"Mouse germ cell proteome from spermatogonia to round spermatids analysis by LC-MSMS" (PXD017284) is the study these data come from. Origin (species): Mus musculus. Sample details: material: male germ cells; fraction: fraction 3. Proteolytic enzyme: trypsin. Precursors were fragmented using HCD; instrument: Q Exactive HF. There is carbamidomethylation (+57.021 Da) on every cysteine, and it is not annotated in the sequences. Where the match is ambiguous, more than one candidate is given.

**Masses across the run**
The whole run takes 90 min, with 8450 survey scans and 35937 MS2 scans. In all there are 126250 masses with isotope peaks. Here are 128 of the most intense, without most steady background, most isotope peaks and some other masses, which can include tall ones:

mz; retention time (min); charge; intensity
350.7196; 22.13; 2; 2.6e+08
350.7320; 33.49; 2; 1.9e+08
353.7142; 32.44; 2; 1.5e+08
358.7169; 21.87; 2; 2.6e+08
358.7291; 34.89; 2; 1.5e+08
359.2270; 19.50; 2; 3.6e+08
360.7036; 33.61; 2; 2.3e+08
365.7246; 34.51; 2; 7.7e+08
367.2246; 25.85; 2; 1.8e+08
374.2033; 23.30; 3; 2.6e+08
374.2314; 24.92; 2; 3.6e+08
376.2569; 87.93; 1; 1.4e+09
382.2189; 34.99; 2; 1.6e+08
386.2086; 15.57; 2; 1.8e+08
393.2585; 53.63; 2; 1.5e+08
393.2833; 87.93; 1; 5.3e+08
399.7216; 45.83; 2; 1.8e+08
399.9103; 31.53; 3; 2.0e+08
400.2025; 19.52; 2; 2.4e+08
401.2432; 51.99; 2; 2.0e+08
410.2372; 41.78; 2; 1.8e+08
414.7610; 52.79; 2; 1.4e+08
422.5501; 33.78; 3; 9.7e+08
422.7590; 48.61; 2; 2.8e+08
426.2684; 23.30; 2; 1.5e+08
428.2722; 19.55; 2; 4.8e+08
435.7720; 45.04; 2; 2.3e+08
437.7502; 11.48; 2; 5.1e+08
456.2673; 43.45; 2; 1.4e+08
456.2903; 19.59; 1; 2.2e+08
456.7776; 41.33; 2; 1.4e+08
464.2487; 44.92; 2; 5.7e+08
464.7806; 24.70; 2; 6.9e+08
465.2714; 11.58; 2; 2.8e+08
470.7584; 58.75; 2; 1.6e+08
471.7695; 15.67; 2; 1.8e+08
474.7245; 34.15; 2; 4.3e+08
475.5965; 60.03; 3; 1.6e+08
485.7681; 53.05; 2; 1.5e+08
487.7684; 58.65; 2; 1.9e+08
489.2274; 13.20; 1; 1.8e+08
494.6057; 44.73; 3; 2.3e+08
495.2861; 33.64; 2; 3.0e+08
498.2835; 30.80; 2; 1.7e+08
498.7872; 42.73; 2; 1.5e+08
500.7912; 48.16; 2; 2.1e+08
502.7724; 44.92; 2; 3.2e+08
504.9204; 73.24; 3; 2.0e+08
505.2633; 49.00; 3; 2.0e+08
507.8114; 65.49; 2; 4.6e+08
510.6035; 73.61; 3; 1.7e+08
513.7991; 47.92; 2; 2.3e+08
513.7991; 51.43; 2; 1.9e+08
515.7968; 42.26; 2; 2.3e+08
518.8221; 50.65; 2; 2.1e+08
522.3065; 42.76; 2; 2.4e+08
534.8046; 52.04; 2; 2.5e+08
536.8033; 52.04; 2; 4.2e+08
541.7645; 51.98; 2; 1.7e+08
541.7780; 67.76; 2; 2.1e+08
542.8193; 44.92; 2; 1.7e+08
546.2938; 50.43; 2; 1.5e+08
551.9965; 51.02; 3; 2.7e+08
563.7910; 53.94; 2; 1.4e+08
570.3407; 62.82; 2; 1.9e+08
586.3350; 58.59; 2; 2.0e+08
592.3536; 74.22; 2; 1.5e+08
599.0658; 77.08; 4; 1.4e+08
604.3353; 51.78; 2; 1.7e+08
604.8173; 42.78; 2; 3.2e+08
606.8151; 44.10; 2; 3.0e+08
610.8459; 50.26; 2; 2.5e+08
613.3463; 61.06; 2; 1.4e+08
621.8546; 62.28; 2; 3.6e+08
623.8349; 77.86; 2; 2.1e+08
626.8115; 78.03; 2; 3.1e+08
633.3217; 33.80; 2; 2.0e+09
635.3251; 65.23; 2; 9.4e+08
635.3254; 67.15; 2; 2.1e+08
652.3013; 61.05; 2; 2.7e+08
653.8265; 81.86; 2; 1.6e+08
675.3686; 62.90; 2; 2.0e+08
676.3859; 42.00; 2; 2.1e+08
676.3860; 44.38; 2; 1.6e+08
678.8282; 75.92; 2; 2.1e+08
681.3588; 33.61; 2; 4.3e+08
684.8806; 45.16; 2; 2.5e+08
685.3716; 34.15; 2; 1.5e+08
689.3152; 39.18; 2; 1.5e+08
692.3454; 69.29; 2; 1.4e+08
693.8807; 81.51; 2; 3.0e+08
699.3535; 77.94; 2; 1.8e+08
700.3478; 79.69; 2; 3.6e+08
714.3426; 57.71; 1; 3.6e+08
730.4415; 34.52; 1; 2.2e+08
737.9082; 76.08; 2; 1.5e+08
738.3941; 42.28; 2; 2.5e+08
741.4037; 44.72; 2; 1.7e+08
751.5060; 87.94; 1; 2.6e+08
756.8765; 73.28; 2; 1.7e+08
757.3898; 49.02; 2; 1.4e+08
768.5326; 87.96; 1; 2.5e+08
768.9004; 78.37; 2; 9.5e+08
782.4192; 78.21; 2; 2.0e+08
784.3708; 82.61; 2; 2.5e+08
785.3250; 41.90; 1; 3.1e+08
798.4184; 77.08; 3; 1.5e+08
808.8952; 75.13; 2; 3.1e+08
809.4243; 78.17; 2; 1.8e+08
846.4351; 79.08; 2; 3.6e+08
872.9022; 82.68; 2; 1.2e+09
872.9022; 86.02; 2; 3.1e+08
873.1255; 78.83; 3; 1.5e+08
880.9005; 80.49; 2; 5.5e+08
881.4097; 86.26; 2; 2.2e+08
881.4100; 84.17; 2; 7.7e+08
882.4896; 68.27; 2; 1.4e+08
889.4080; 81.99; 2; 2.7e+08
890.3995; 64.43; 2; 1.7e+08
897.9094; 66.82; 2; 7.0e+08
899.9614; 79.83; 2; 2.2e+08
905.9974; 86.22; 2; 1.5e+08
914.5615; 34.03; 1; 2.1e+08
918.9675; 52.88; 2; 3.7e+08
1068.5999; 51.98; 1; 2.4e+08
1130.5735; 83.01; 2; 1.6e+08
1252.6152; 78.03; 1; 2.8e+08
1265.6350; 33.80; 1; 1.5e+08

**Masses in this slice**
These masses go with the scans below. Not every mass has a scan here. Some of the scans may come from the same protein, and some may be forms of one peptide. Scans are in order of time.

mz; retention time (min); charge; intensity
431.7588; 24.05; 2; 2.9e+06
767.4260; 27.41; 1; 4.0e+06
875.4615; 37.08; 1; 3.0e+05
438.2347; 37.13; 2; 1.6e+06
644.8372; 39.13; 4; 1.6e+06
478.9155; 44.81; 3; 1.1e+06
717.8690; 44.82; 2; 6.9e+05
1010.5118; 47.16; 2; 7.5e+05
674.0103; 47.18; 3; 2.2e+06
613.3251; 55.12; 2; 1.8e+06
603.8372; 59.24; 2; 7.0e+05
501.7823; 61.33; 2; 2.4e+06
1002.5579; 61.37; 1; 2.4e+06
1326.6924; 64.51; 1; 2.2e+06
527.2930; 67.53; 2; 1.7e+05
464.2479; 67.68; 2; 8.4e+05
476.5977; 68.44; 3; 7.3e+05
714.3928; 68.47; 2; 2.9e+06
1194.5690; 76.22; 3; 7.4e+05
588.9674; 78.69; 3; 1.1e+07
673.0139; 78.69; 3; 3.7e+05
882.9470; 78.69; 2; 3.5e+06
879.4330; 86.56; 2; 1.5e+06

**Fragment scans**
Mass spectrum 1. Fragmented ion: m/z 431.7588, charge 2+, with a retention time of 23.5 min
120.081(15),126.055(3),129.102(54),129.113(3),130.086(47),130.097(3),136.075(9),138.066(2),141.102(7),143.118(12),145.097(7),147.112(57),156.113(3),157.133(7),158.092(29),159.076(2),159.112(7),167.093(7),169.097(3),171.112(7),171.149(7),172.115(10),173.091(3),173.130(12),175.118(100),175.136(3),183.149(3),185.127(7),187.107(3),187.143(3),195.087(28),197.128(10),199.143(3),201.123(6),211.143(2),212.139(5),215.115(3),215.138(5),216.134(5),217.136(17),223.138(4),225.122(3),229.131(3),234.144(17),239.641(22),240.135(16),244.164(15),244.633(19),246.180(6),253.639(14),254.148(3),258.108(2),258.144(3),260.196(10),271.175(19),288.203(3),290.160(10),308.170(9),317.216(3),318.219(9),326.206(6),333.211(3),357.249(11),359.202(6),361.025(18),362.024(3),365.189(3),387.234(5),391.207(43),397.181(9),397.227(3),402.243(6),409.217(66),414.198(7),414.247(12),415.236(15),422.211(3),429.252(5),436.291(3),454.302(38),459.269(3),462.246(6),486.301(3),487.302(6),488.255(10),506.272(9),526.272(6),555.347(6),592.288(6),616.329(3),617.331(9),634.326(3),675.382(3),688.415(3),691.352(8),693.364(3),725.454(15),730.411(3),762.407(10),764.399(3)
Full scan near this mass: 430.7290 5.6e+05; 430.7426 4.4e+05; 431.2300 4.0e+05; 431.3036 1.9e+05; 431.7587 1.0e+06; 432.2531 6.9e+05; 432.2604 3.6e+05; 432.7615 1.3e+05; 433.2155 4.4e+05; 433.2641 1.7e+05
Match: HGITPPLK
Certainty: 99%
Also possible: none in contention
From: Transcription initiation factor TFIID subunit 7-like (Taf7l, Q9D3R9)
Ion assignments: 409.217 [b4], 147.112 [y1], 129.102 [y1-H2O], 130.086 [y1-NH3], 391.207 [b4-H2O], 454.302 [y4], 195.087 [b2], 244.633 [b5-H2O++], 725.454 [y7], 253.639 [b5++], 357.249 [y3], 290.160 [b3-H2O], 260.196 [y2], 488.255 [b5-H2O], 506.272 [b5], 308.170 [b3], 167.093 [a2], 555.347 [y5], 326.206 [y6-NH3++], 436.291 [y4-H2O]

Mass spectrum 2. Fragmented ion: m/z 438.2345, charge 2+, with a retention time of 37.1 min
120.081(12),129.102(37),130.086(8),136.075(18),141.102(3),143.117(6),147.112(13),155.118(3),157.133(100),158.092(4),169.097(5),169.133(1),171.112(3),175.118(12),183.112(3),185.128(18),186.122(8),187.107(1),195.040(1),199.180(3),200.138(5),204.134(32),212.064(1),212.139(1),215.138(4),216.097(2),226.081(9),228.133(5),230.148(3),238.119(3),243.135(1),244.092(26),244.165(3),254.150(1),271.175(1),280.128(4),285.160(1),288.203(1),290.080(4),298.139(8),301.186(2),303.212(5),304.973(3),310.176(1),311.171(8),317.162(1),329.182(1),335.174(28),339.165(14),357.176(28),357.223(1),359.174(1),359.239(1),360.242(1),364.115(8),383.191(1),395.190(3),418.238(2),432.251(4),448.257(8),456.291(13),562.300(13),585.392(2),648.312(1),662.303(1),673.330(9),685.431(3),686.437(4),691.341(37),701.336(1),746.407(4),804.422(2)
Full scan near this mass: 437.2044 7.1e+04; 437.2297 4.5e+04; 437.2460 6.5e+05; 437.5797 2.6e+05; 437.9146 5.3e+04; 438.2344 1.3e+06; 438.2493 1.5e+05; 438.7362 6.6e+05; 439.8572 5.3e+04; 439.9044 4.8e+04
Match: AIENLMGK
Certainty: 99%
Also possible: none in contention
From: Remodeling and spacing factor 1 (Rsf1, E9PWW9)
Ion assignments: 157.133 [a2], 691.341 [y6], 129.102 [y1-H2O], 204.134 [y2], 335.174 [y3], 357.176 [internal IEN], 244.092 [internal EN], 185.128 [b2], 339.165 [internal IEN-H2O], 147.112 [y1], 562.300 [y5], 226.081 [internal EN-H2O], 673.330 [y6-H2O], 130.086 [y1-NH3], 448.257 [y4], 186.122 [y2-H2O], 228.133 [internal NL], 200.138 [internal NL-CO], 215.138 [internal IE-CO], 216.097 [internal EN-CO], 804.422 [y7], 243.135 [internal IE], 187.107 [y2-NH3], 359.174 [internal NLM], 317.162 [y3-H2O]

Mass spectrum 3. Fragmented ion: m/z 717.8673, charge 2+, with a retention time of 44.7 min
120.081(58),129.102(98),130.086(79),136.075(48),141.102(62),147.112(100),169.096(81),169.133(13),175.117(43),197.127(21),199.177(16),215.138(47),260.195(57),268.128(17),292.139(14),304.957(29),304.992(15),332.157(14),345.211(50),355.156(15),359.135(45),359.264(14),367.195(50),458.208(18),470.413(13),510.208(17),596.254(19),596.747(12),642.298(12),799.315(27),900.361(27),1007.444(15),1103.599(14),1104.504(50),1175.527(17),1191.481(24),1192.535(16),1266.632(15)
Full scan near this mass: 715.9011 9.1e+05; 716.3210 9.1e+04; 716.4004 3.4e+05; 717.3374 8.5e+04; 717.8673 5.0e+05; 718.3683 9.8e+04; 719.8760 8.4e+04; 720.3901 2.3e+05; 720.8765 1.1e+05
Match: PAYFQRPEN[Deamidated]ALK
Certainty: 55%
Also possible: none in contention
From: Eukaryotic translation initiation factor 3 subunit A (Eif3a, P23116), if the peptide is right
Ion assignments: 147.112 [y1], 129.102 [y1-H2O], 169.096 [b2], 130.086 [y1-NH3], 141.102 [a2], 120.081 [imm F], 260.195 [y2], 1104.504 [b9], 136.075 [imm Y], 1175.527 [b10], 1266.632 [y10], 1103.599 [y9], 332.157 [b3]

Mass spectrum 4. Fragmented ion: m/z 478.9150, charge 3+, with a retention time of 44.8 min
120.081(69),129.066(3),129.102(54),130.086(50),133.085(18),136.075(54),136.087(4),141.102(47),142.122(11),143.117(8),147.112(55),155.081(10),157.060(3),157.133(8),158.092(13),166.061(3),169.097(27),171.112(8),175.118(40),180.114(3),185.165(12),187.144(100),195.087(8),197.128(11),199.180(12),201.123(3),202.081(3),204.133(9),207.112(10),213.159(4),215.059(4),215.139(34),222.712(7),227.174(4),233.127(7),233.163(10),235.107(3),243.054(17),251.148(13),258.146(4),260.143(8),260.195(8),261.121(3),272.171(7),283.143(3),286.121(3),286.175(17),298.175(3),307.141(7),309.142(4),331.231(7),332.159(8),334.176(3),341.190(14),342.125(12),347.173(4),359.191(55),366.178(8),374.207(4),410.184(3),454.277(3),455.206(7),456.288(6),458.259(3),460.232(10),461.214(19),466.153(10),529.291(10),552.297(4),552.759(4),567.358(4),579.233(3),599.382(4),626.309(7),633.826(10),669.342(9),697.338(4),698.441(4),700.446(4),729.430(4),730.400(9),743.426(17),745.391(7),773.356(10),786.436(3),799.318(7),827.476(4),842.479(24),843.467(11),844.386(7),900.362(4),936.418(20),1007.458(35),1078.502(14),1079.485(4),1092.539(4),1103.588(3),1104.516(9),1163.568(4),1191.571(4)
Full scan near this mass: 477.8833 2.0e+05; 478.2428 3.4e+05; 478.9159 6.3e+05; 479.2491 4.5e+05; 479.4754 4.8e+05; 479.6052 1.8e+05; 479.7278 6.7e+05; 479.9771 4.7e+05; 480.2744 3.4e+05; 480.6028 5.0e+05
Match: PAYFQRPEN[Deamidated]ALK
Certainty: 85%
Also possible: PAYFQ[Deamidated]RPENALK (confidence 10%)
Positional isomers that this scan does not fully resolve.
From: Eukaryotic translation initiation factor 3 subunit A (Eif3a, P23116)
Ion assignments (best match): 120.081 [imm F], 147.112 [y1], 136.075 [imm Y], 129.102 [y1-H2O], 130.086 [y1-NH3], 141.102 [a2], 169.097 [b2], 461.214 [b4-H2O], 633.826 [y10++], 669.342 [y11++], 1104.516 [b9], 260.195 [y2], 332.159 [b3], 331.231 [y3], 552.759 [b9++], 552.297 [y9++], 1103.588 [y9]

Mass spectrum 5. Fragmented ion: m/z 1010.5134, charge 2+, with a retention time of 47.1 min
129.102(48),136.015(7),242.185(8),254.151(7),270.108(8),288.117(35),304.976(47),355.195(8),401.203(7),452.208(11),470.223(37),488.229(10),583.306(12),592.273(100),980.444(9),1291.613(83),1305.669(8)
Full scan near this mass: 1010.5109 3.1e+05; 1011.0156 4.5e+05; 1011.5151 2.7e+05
Match: ATDLSLKPTLSATEPCSTK
Certainty: 90%
Also possible: none in contention
From: Remodeling and spacing factor 1 (Rsf1, E9PWW9)
Ion assignments: 592.273 [y5], 1291.613 [y12], 129.102 [y1-H2O], 470.223 [b5-H2O], 288.117 [b3], 583.306 [b6-H2O], 488.229 [b5], 980.444 [y9], 270.108 [b3-H2O], 242.185 [internal LK], 401.203 [b4]

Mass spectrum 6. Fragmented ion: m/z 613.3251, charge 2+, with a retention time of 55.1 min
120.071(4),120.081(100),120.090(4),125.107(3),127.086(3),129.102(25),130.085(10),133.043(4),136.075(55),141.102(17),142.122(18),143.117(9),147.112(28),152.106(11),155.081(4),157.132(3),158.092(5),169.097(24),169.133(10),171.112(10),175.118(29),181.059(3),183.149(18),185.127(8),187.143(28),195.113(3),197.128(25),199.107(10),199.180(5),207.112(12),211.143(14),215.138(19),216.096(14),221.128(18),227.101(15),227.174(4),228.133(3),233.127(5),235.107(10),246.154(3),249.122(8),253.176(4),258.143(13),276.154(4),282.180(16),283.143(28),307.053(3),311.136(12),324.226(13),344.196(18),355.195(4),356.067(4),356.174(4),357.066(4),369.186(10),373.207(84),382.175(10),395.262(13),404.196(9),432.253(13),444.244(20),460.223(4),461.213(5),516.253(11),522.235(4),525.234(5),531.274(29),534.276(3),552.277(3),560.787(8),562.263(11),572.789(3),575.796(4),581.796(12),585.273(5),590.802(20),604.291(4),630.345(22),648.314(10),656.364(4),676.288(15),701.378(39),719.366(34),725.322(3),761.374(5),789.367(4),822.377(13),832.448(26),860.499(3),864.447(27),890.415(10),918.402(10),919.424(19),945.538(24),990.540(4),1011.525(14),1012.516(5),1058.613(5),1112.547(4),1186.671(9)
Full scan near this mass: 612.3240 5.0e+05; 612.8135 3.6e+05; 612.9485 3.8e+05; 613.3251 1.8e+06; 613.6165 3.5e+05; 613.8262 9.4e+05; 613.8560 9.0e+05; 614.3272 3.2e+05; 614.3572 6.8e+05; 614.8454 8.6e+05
Match: LTFYAVSAPEK
Certainty: 99%
Also possible: none in contention
From: Protein EFR3 homolog A (Efr3a, Q8BG67)
Ion assignments: 120.081 [imm F], 373.207 [y3], 136.075 [imm Y], 701.378 [y7], 531.274 [y5], 283.143 [internal FY-CO], 147.112 [y1], 187.143 [a2], 864.447 [y8], 197.128 [b2-H2O], 129.102 [y1-H2O], 630.345 [y6], 444.244 [y4], 215.138 [b2], 221.128 [internal TF-CO], 344.196 [b3-H2O], 227.101 [internal PE], 1011.525 [y9], 258.143 [y2-H2O], 311.136 [internal FY], 207.112 [internal YA-CO], 382.175 [internal FYA], 130.085 [y1-NH3], 171.112 [internal AV], 235.107 [internal YA], 199.107 [internal PE-CO], 143.117 [internal AV-CO], 249.122 [internal TF], 355.195 [y3-H2O], 1112.547 [y10], 276.154 [y2]
Apparently also in the isolation window: APILIATDVASR [z=2] - 169.097 [b2], 175.118 [y1], 282.180 [b3], 395.262 [b4], 432.253 [y4], 719.366 [y7], 832.448 [y8], 945.538 [y9], 1058.613 [y10]

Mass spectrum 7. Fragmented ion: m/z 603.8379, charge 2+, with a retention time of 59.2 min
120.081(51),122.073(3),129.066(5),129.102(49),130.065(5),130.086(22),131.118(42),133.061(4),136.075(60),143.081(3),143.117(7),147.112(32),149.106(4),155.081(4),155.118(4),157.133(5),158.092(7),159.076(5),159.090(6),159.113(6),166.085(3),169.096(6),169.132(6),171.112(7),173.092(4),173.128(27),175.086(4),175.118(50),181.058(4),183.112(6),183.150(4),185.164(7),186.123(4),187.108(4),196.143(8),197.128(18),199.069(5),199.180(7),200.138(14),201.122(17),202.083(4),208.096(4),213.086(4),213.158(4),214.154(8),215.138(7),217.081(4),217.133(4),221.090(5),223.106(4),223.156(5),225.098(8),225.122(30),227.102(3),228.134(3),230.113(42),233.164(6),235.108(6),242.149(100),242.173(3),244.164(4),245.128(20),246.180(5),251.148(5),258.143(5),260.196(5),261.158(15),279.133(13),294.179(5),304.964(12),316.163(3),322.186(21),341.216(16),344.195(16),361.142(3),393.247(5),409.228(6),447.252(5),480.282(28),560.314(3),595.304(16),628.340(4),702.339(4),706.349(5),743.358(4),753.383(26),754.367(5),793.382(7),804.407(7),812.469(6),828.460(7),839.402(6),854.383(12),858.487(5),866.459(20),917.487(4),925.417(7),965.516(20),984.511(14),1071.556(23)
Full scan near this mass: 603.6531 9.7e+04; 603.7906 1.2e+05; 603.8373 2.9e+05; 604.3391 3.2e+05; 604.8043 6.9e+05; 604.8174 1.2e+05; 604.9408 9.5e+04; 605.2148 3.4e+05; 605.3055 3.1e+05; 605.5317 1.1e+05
Match: LQVLGTN[Deamidated]SFVK
Certainty: 99%
Also possible: none in contention
From: Protein EFR3 homolog A (Efr3a, Q8BG67)
Ion assignments: 242.149 [b2], 120.081 [imm F], 129.102 [y1-H2O], 147.112 [y1], 225.122 [b2-NH3], 480.282 [y4], 753.383 [y7], 130.086 [y1-NH3], 965.516 [y9], 866.459 [y8], 341.216 [b3], 595.304 [y5], 214.154 [a2], 246.180 [y2], 393.247 [y3]

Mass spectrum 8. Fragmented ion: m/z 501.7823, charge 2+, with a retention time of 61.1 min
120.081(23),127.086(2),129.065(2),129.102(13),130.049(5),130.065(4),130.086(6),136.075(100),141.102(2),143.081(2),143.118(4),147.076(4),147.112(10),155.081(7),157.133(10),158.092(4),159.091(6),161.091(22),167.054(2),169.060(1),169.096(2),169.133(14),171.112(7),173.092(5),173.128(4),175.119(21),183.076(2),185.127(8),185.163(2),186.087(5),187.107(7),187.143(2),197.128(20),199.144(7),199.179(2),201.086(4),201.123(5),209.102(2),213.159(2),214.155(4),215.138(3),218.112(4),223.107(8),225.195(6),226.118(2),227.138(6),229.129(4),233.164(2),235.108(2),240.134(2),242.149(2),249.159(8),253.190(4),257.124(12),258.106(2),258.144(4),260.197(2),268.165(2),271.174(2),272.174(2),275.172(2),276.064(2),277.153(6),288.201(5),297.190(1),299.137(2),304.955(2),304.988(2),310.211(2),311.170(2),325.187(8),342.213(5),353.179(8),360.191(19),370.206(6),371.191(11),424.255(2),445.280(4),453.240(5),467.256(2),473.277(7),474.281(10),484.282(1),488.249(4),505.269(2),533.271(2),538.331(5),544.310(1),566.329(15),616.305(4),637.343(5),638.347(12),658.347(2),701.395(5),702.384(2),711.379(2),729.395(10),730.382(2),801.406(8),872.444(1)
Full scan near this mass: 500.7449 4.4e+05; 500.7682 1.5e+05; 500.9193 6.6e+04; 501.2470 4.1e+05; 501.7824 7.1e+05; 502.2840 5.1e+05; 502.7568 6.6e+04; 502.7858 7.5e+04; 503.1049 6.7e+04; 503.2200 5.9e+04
Match: IGAGAPVYLAA
Certainty: 85%
Also possible: none in contention
From: a variant or close relative of Histone H2AX (H2ax, P27661)
Ion assignments: 136.075 [imm Y], 161.091 [y2], 360.191 [internal PVY], 566.329 [b7], 257.124 [internal GAGA], 729.395 [b8], 325.187 [internal GAPV], 473.277 [internal PVYL], 171.112 [b2], 370.206 [b5], 186.087 [internal GAG], 701.395 [a8], 342.213 [a5], 538.331 [a7], 143.118 [a2], 214.155 [a3], 226.118 [internal GAP], 711.379 [b8-H2O], 268.165 [internal APV], 143.081 [y2-H2O], 467.256 [b6], 242.149 [b3], 544.310 [internal PVYLA]

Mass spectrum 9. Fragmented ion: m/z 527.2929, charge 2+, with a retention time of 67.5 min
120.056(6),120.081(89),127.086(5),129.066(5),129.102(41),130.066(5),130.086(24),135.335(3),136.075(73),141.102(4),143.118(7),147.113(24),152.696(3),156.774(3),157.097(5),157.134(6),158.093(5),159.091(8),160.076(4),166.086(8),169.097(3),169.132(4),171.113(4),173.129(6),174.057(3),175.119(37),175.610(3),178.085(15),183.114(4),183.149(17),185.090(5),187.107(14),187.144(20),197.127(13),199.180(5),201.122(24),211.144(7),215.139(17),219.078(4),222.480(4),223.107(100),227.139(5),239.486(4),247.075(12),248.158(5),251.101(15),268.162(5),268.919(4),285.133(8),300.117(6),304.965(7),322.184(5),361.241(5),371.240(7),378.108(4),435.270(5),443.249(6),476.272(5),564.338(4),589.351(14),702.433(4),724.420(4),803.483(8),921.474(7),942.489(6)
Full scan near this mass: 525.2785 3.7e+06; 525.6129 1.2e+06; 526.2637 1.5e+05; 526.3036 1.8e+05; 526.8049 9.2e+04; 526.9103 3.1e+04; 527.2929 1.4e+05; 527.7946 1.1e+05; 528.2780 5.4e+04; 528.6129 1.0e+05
Match: SYTLLDLTK
Certainty: 99%
Also possible: none in contention
From: Zinc finger protein 518A (Znf518a, B2RRF6)
Ion assignments: 223.107 [a2], 136.075 [imm Y], 129.102 [y1-H2O], 130.086 [y1-NH3], 147.113 [y1], 251.101 [b2], 589.351 [y5], 803.483 [y7], 443.249 [internal TLLD], 361.241 [y3], 476.272 [y4], 248.158 [y2], 702.433 [y6]

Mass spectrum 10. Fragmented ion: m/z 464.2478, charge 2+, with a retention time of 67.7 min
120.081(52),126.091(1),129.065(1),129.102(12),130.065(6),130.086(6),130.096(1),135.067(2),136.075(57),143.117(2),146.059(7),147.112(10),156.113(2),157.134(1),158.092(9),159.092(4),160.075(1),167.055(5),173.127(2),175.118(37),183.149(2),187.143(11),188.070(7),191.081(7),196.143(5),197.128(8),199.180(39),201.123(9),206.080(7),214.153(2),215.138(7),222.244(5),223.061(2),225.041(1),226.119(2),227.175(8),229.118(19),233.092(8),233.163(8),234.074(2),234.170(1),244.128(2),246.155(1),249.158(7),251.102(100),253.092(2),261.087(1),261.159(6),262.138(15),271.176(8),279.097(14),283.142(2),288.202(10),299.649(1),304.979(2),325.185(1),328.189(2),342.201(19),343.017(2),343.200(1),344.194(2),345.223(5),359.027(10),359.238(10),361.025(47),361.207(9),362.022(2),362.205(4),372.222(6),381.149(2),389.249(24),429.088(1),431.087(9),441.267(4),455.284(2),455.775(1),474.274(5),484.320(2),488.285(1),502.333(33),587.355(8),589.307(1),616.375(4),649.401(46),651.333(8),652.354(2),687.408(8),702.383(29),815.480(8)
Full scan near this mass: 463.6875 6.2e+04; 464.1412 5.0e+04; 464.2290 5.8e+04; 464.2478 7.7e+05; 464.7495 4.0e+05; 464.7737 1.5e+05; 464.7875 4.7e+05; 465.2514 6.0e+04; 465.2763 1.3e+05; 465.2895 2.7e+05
Match: DYFLTLR
Certainty: 98%
Also possible: none in contention
From: Transmembrane protein 39B (Tmem39b, Q810L4)
Ion assignments: 251.102 [a2], 136.075 [imm Y], 120.081 [imm F], 649.401 [y5], 175.118 [y1], 502.333 [y4], 389.249 [y3], 279.097 [b2], 187.143 [internal LT-CO], 288.202 [y2], 158.092 [y1-NH3], 197.128 [internal LT-H2O], 233.163 [internal FL-CO], 271.176 [y2-NH3], 215.138 [internal LT], 261.159 [internal FL], 372.222 [y3-NH3], 362.205 [internal FLT], 344.194 [internal FLT-H2O], 484.320 [y4-H2O], 261.087 [b2-H2O]

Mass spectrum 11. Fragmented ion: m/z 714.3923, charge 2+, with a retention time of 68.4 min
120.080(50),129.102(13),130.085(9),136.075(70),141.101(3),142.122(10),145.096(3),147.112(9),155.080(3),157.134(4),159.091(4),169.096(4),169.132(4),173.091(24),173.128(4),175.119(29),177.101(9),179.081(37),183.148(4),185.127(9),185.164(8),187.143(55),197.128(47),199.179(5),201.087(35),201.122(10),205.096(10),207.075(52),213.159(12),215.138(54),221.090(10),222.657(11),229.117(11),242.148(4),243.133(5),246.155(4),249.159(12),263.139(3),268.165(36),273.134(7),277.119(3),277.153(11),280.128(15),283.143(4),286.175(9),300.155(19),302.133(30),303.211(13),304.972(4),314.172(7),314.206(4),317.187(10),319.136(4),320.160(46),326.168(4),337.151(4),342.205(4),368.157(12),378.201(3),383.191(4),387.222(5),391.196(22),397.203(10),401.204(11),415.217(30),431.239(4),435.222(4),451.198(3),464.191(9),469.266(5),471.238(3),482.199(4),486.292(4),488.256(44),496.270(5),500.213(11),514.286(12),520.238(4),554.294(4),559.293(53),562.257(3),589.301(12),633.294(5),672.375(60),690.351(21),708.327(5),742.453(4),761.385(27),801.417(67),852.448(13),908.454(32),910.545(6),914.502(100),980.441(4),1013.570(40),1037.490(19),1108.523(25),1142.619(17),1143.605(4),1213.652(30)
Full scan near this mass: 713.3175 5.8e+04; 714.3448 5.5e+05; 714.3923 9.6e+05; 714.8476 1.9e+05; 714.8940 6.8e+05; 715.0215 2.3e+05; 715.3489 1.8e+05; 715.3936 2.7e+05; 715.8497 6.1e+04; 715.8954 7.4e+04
Match: LTAEVLELAGNAAR
Certainty: 99%
Also possible: none in contention
From: a variant or close relative of Histone H2AX (H2ax, P27661)
Ion assignments: 914.502 [y9], 801.417 [y8], 672.375 [y7], 187.143 [a2], 215.138 [b2], 559.293 [y6], 197.128 [b2-H2O], 488.256 [y5], 1013.570 [y10], 268.165 [b3-H2O], 201.087 [internal AE], 415.217 [b4], 302.133 [internal TAE], 1213.652 [y12], 175.119 [y1], 173.091 [internal TA], 300.155 [internal AEV], 1142.619 [y11], 514.286 [b5], 213.159 [internal VL], 229.117 [internal EV], 401.204 [internal TAEV], 397.203 [b4-H2O], 201.122 [internal EV-CO], 286.175 [b3], 185.127 [internal LA], 185.164 [internal VL-CO], 314.172 [internal ELA], 387.222 [a4], 496.270 [b5-H2O], 243.133 [internal LE], 486.292 [a5], 157.134 [internal LA-CO], 246.155 [y2], 431.239 [y4], 242.148 [internal LAG], 155.080 [internal TA-H2O], 145.096 [internal TA-CO]

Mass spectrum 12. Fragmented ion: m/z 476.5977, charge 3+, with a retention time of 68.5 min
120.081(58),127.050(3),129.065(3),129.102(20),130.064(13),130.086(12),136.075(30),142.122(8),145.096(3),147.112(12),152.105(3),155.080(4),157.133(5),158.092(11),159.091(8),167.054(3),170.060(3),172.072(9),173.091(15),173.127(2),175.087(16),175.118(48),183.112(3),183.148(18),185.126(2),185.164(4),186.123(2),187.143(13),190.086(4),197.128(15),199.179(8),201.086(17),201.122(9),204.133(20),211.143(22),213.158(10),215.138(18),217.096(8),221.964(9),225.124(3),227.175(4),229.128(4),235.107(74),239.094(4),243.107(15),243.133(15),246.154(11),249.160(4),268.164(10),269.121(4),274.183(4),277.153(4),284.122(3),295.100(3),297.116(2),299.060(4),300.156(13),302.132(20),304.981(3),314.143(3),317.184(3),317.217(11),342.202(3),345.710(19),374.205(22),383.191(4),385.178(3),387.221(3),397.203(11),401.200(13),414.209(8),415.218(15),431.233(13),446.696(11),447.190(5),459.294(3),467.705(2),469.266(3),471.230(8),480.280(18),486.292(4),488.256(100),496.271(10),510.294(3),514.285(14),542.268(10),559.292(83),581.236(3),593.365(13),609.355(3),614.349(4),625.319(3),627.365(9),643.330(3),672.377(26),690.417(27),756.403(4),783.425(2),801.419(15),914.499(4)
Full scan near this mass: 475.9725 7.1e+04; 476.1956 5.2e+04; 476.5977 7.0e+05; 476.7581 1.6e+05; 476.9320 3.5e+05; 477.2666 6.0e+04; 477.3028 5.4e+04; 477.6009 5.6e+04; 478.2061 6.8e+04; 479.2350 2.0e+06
Same neutral mass as scan 11, in a different charge state and at about the same time. Shared peaks include that scan's y1, y2, y4, y5, y6, y7, y8 and y9.
Match: LTAEVLELAGNAAR
Certainty: 99%
Also possible: none in contention
From: a variant or close relative of Histone H2AX (H2ax, P27661)
Ion assignments: 488.256 [y5], 559.292 [y6], 175.118 [y1], 672.377 [y7], 302.132 [internal TAE], 215.138 [b2], 243.107 [internal AGN], 801.419 [y8], 415.218 [b4], 197.128 [b2-H2O], 514.285 [b5], 187.143 [a2], 300.156 [internal AEV], 431.233 [y4], 401.200 [internal TAEV], 158.092 [y1-NH3], 246.154 [y2], 397.203 [b4-H2O], 542.268 [y6-NH3], 268.164 [b3-H2O], 496.271 [b5-H2O], 627.365 [b6], 471.230 [y5-NH3], 414.209 [y4-NH3], 229.128 [y2-NH3], 486.292 [a5], 756.403 [b7], 914.499 [y9], 284.122 [internal TAE-H2O], 314.143 [internal AGNA], 609.355 [b6-H2O], 342.202 [internal EVL], 387.221 [a4]

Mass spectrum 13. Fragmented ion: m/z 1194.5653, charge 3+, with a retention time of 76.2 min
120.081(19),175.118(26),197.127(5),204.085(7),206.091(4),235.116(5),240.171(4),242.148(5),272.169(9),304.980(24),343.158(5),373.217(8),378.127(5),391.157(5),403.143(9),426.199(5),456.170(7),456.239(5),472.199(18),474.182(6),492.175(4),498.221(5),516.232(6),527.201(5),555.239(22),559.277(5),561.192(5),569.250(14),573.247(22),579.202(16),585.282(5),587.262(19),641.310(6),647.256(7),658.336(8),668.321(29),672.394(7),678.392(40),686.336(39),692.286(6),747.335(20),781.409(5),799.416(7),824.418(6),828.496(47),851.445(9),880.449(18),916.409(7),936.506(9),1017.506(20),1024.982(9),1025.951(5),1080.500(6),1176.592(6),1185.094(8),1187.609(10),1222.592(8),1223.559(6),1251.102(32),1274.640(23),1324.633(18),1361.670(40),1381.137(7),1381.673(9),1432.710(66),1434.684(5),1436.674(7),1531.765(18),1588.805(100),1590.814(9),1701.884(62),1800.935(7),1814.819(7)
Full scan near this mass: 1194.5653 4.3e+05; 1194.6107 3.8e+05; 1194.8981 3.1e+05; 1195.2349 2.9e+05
Match: FDDNSIQLFGPGIQPHHCDLTNMDGVVTVTPR at M+1
Certainty: 90%
Also possible: none in contention
From: Afadin (Afdn, Q9QZQ1)
Ion assignments: 828.496 [y8], 1251.102 [y23++], 175.118 [y1], 120.081 [imm F], 1324.633 [y24++], 579.202 [b5], 1024.982 [y18++], 272.169 [y2], 1222.592 [y22++], 373.217 [y3], 1436.674 [y26-NH3++], 672.394 [y6], 916.409 [b8-NH3], 1814.819 [y16], 692.286 [b6], 1080.500 [b9], 378.127 [b3], 561.192 [b5-H2O], 492.175 [b4]

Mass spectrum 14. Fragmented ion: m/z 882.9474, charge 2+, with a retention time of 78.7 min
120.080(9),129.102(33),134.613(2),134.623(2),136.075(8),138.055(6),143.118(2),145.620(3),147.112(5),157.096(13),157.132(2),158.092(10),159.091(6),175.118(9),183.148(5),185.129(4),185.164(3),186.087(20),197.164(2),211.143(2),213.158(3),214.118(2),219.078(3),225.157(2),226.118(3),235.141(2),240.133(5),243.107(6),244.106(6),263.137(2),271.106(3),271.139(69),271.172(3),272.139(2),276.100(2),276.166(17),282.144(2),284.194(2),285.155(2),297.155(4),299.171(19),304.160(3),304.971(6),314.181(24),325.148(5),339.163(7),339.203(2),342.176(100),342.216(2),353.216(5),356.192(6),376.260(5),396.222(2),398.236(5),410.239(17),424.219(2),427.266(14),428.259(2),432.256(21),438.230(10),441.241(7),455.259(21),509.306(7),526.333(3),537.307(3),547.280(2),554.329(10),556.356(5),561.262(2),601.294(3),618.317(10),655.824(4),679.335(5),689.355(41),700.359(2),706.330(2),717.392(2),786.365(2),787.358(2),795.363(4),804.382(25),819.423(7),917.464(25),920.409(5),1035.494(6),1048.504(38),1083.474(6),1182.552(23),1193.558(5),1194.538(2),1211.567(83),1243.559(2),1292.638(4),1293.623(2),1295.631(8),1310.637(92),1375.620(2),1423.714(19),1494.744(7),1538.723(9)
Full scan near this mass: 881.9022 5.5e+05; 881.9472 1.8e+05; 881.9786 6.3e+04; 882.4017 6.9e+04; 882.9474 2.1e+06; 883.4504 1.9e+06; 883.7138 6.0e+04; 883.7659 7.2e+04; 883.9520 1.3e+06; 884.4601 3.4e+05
Match: GVNAIVYMIDAADREK
Certainty: 99%
Also possible: none in contention
From: ADP-ribosylation factor-like protein 8B (Arl8b, Q9CQW2)
Ion assignments: 342.176 [b4], 1310.637 [y11], 1211.567 [y10], 271.139 [b3], 689.355 [y6], 1048.504 [y9], 129.102 [a2], 804.382 [y7], 917.464 [y8], 314.181 [a4], 455.259 [b5], 432.256 [y3], 186.087 [internal NA], 1423.714 [y12], 299.171 [internal NAI], 427.266 [a5], 157.096 [b2], 438.230 [b5-NH3], 554.329 [b6], 618.317 [y5], 158.092 [internal NA-CO], 136.075 [imm Y], 1494.744 [y13], 1193.558 [y10-H2O], 398.236 [internal VNAI], 325.148 [b4-NH3], 147.112 [y1], 185.129 [internal AI], 655.824 [y11++], 601.294 [y5-NH3], 213.158 [internal IV], 185.164 [internal IV-CO], 526.333 [a6], 284.194 [internal AIV], 214.118 [internal VN], 285.155 [internal VNA], 263.137 [internal VY], 717.392 [b7], 1194.538 [y10-NH3], 786.365 [y7-H2O], 787.358 [y7-NH3], 157.132 [internal AI-CO], 547.280 [y4], 700.359 [b7-NH3], 235.141 [internal VY-CO]

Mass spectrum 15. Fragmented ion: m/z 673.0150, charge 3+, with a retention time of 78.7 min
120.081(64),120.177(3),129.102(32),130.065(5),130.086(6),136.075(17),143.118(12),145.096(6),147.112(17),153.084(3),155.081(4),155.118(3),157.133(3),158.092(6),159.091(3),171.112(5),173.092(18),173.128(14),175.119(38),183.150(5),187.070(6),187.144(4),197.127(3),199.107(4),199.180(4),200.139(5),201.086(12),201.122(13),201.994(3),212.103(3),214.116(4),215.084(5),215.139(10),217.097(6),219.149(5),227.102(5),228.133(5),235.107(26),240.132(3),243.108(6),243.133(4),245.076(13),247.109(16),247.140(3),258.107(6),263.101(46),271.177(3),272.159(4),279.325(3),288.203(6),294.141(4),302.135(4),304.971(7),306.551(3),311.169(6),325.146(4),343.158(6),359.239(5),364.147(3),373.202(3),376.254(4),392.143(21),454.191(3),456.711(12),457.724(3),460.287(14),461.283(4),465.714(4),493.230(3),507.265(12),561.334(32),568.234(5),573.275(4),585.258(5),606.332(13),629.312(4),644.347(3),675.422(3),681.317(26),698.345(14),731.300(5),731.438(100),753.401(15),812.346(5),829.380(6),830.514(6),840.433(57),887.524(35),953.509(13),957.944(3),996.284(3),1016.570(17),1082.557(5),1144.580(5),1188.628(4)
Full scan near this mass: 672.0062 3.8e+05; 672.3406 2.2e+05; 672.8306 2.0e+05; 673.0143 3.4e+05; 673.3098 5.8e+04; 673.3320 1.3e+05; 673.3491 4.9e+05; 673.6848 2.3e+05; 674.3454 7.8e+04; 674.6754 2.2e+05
Match: QNIDNLMTAEGVGLTTALR
Certainty: 99%
Also possible: none in contention
From: Protein virilizer homolog (Virma, A2AIV2)
Ion assignments: 731.438 [y7], 175.119 [y1], 887.524 [y9], 561.334 [y5], 681.317 [b6-NH3], 1016.570 [y10], 460.287 [y4], 698.345 [b6], 243.108 [b2], 830.514 [y8], 258.107 [internal AEG], 343.158 [internal NID], 829.380 [b7], 288.203 [y2], 158.092 [y1-NH3], 585.258 [b5], 568.234 [b5-NH3], 359.239 [y3], 302.135 [internal TAE], 272.159 [internal GLT], 454.191 [b4-NH3], 271.177 [y2-NH3]

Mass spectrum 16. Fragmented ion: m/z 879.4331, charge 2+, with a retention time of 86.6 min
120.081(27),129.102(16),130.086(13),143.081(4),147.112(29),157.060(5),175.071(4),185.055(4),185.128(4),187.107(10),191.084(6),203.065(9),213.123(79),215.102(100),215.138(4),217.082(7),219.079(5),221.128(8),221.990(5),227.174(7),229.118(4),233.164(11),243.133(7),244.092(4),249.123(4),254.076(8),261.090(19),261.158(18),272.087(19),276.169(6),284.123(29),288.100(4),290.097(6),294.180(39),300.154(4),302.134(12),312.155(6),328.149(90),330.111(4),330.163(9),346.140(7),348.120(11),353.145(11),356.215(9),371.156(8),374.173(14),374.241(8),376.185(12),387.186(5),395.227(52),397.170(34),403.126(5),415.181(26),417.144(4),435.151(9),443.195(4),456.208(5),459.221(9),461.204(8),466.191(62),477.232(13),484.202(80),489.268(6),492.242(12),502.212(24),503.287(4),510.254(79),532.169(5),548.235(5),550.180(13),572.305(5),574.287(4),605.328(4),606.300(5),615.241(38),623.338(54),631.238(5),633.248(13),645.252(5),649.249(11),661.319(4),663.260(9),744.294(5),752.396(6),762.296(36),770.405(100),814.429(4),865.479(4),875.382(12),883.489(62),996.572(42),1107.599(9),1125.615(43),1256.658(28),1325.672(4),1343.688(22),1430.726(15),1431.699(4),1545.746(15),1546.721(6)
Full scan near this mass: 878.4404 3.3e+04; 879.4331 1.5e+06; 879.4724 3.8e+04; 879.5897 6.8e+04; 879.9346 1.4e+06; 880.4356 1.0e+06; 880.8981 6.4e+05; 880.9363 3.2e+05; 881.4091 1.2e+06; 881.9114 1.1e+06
Match: [Acetyl]-AVDSSMELLFLDTFK
Certainty: 99%
Also possible: none in contention
From: Protein virilizer homolog (Virma, A2AIV2)
Ion assignments: 770.405 [y6], 215.102 [internal VD], 328.149 [b3], 484.202 [b5-H2O], 510.254 [y4], 213.123 [b2], 883.489 [y7], 623.338 [y5], 395.227 [y3], 1125.615 [y9], 996.572 [y8], 294.180 [y2], 615.241 [b6-H2O], 762.296 [b7], 397.170 [b4-H2O], 284.123 [internal VDS-H2O], 147.112 [y1], 1256.658 [y10], 120.081 [imm F], 415.181 [b4], 502.212 [b5], 1343.688 [y11], 261.090 [internal ME], 272.087 [internal DSS-H2O], 261.158 [internal LF], 129.102 [y1-H2O], 1545.746 [y13], 1430.726 [y12], 374.173 [internal MEL], 477.232 [internal FLDT], 130.086 [y1-NH3], 633.248 [b6], 875.382 [b8], 302.134 [internal VDS], 376.185 [internal FLD], 492.242 [y4-H2O], 233.164 [internal LF-CO], 348.120 [internal SME], 187.107 [internal VD-CO], 330.163 [internal LDT], 356.215 [internal ELL], 435.151 [internal SSME], 1107.599 [y9-H2O], 203.065 [internal DS], 374.241 [internal LLF], 221.128 [internal TF-CO], 461.204 [internal SMEL], 243.133 [internal EL], 227.174 [internal LL], 217.082 [internal DT], 191.084 [internal SM-CO], 290.097 [internal DSS], 276.169 [y2-H2O], 489.268 [internal LFLD], 312.155 [internal LDT-H2O], 752.396 [y6-H2O], 157.060 [internal SS-H2O], 219.079 [internal SM], 387.186 [a4], 185.055 [internal DS-H2O], 215.138 [internal EL-CO], 185.128 [a2], 605.328 [y5-H2O], 249.123 [internal TF], 330.111 [internal SME-H2O], 229.118 [internal LD], 300.154 [a3], 175.071 [internal SS], 1325.672 [y11-H2O], 503.287 [internal ELLF], 865.479 [y7-H2O]

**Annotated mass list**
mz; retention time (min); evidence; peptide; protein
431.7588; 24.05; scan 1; HGITPPLK; Taf7l
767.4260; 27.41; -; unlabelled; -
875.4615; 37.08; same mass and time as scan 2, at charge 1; AIENLMGK; Rsf1
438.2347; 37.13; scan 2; AIENLMGK; Rsf1
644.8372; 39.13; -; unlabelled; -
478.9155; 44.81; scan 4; PAYFQRPEN[Deamidated]ALK (site uncertain); Eif3a
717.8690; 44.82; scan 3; PAYFQRPEN[Deamidated]ALK (uncertain); Eif3a, if the peptide is right
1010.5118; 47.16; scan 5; ATDLSLKPTLSATEPCSTK; Rsf1
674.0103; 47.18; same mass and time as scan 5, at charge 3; ATDLSLKPTLSATEPCSTK; Rsf1
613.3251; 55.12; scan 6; LTFYAVSAPEK; Efr3a
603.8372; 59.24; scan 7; LQVLGTN[Deamidated]SFVK; Efr3a
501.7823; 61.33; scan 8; IGAGAPVYLAA; a variant or close relative of H2ax
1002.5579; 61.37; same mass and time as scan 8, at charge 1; IGAGAPVYLAA; a variant or close relative of H2ax
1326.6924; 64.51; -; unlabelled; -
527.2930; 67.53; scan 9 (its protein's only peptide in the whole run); SYTLLDLTK; Znf518a (rests on one peptide)
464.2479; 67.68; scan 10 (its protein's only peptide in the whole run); DYFLTLR; Tmem39b (rests on one peptide)
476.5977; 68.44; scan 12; LTAEVLELAGNAAR; a variant or close relative of H2ax
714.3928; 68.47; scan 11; LTAEVLELAGNAAR; a variant or close relative of H2ax
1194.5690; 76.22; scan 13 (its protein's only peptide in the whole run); FDDNSIQLFGPGIQPHHCDLTNMDGVVTVTPR at M+1; Afdn (rests on one peptide)
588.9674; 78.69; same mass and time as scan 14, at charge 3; GVNAIVYMIDAADREK; Arl8b
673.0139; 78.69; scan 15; QNIDNLMTAEGVGLTTALR; Virma
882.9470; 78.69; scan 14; GVNAIVYMIDAADREK; Arl8b
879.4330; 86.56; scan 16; [Acetyl]-AVDSSMELLFLDTFK; Virma

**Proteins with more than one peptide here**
- Scans 2 and 5: 2 peptides of Remodeling and spacing factor 1 (Rsf1, E9PWW9). These scans cover residues 551-569 and 1379-1386 of its 1441 residues.
- Scans 6 and 7: 2 peptides of Protein EFR3 homolog A (Efr3a, Q8BG67). These scans cover residues 40-50 and 115-125 of its 819 residues.
- Scans 8, 11 and 12: 2 peptides of Histone H2AX (H2ax, P27661) or of its close relatives.
- Scans 15 and 16: 2 peptides of Protein virilizer homolog (Virma, A2AIV2). These scans cover residues 2-16 and 916-934 of its 1811 residues.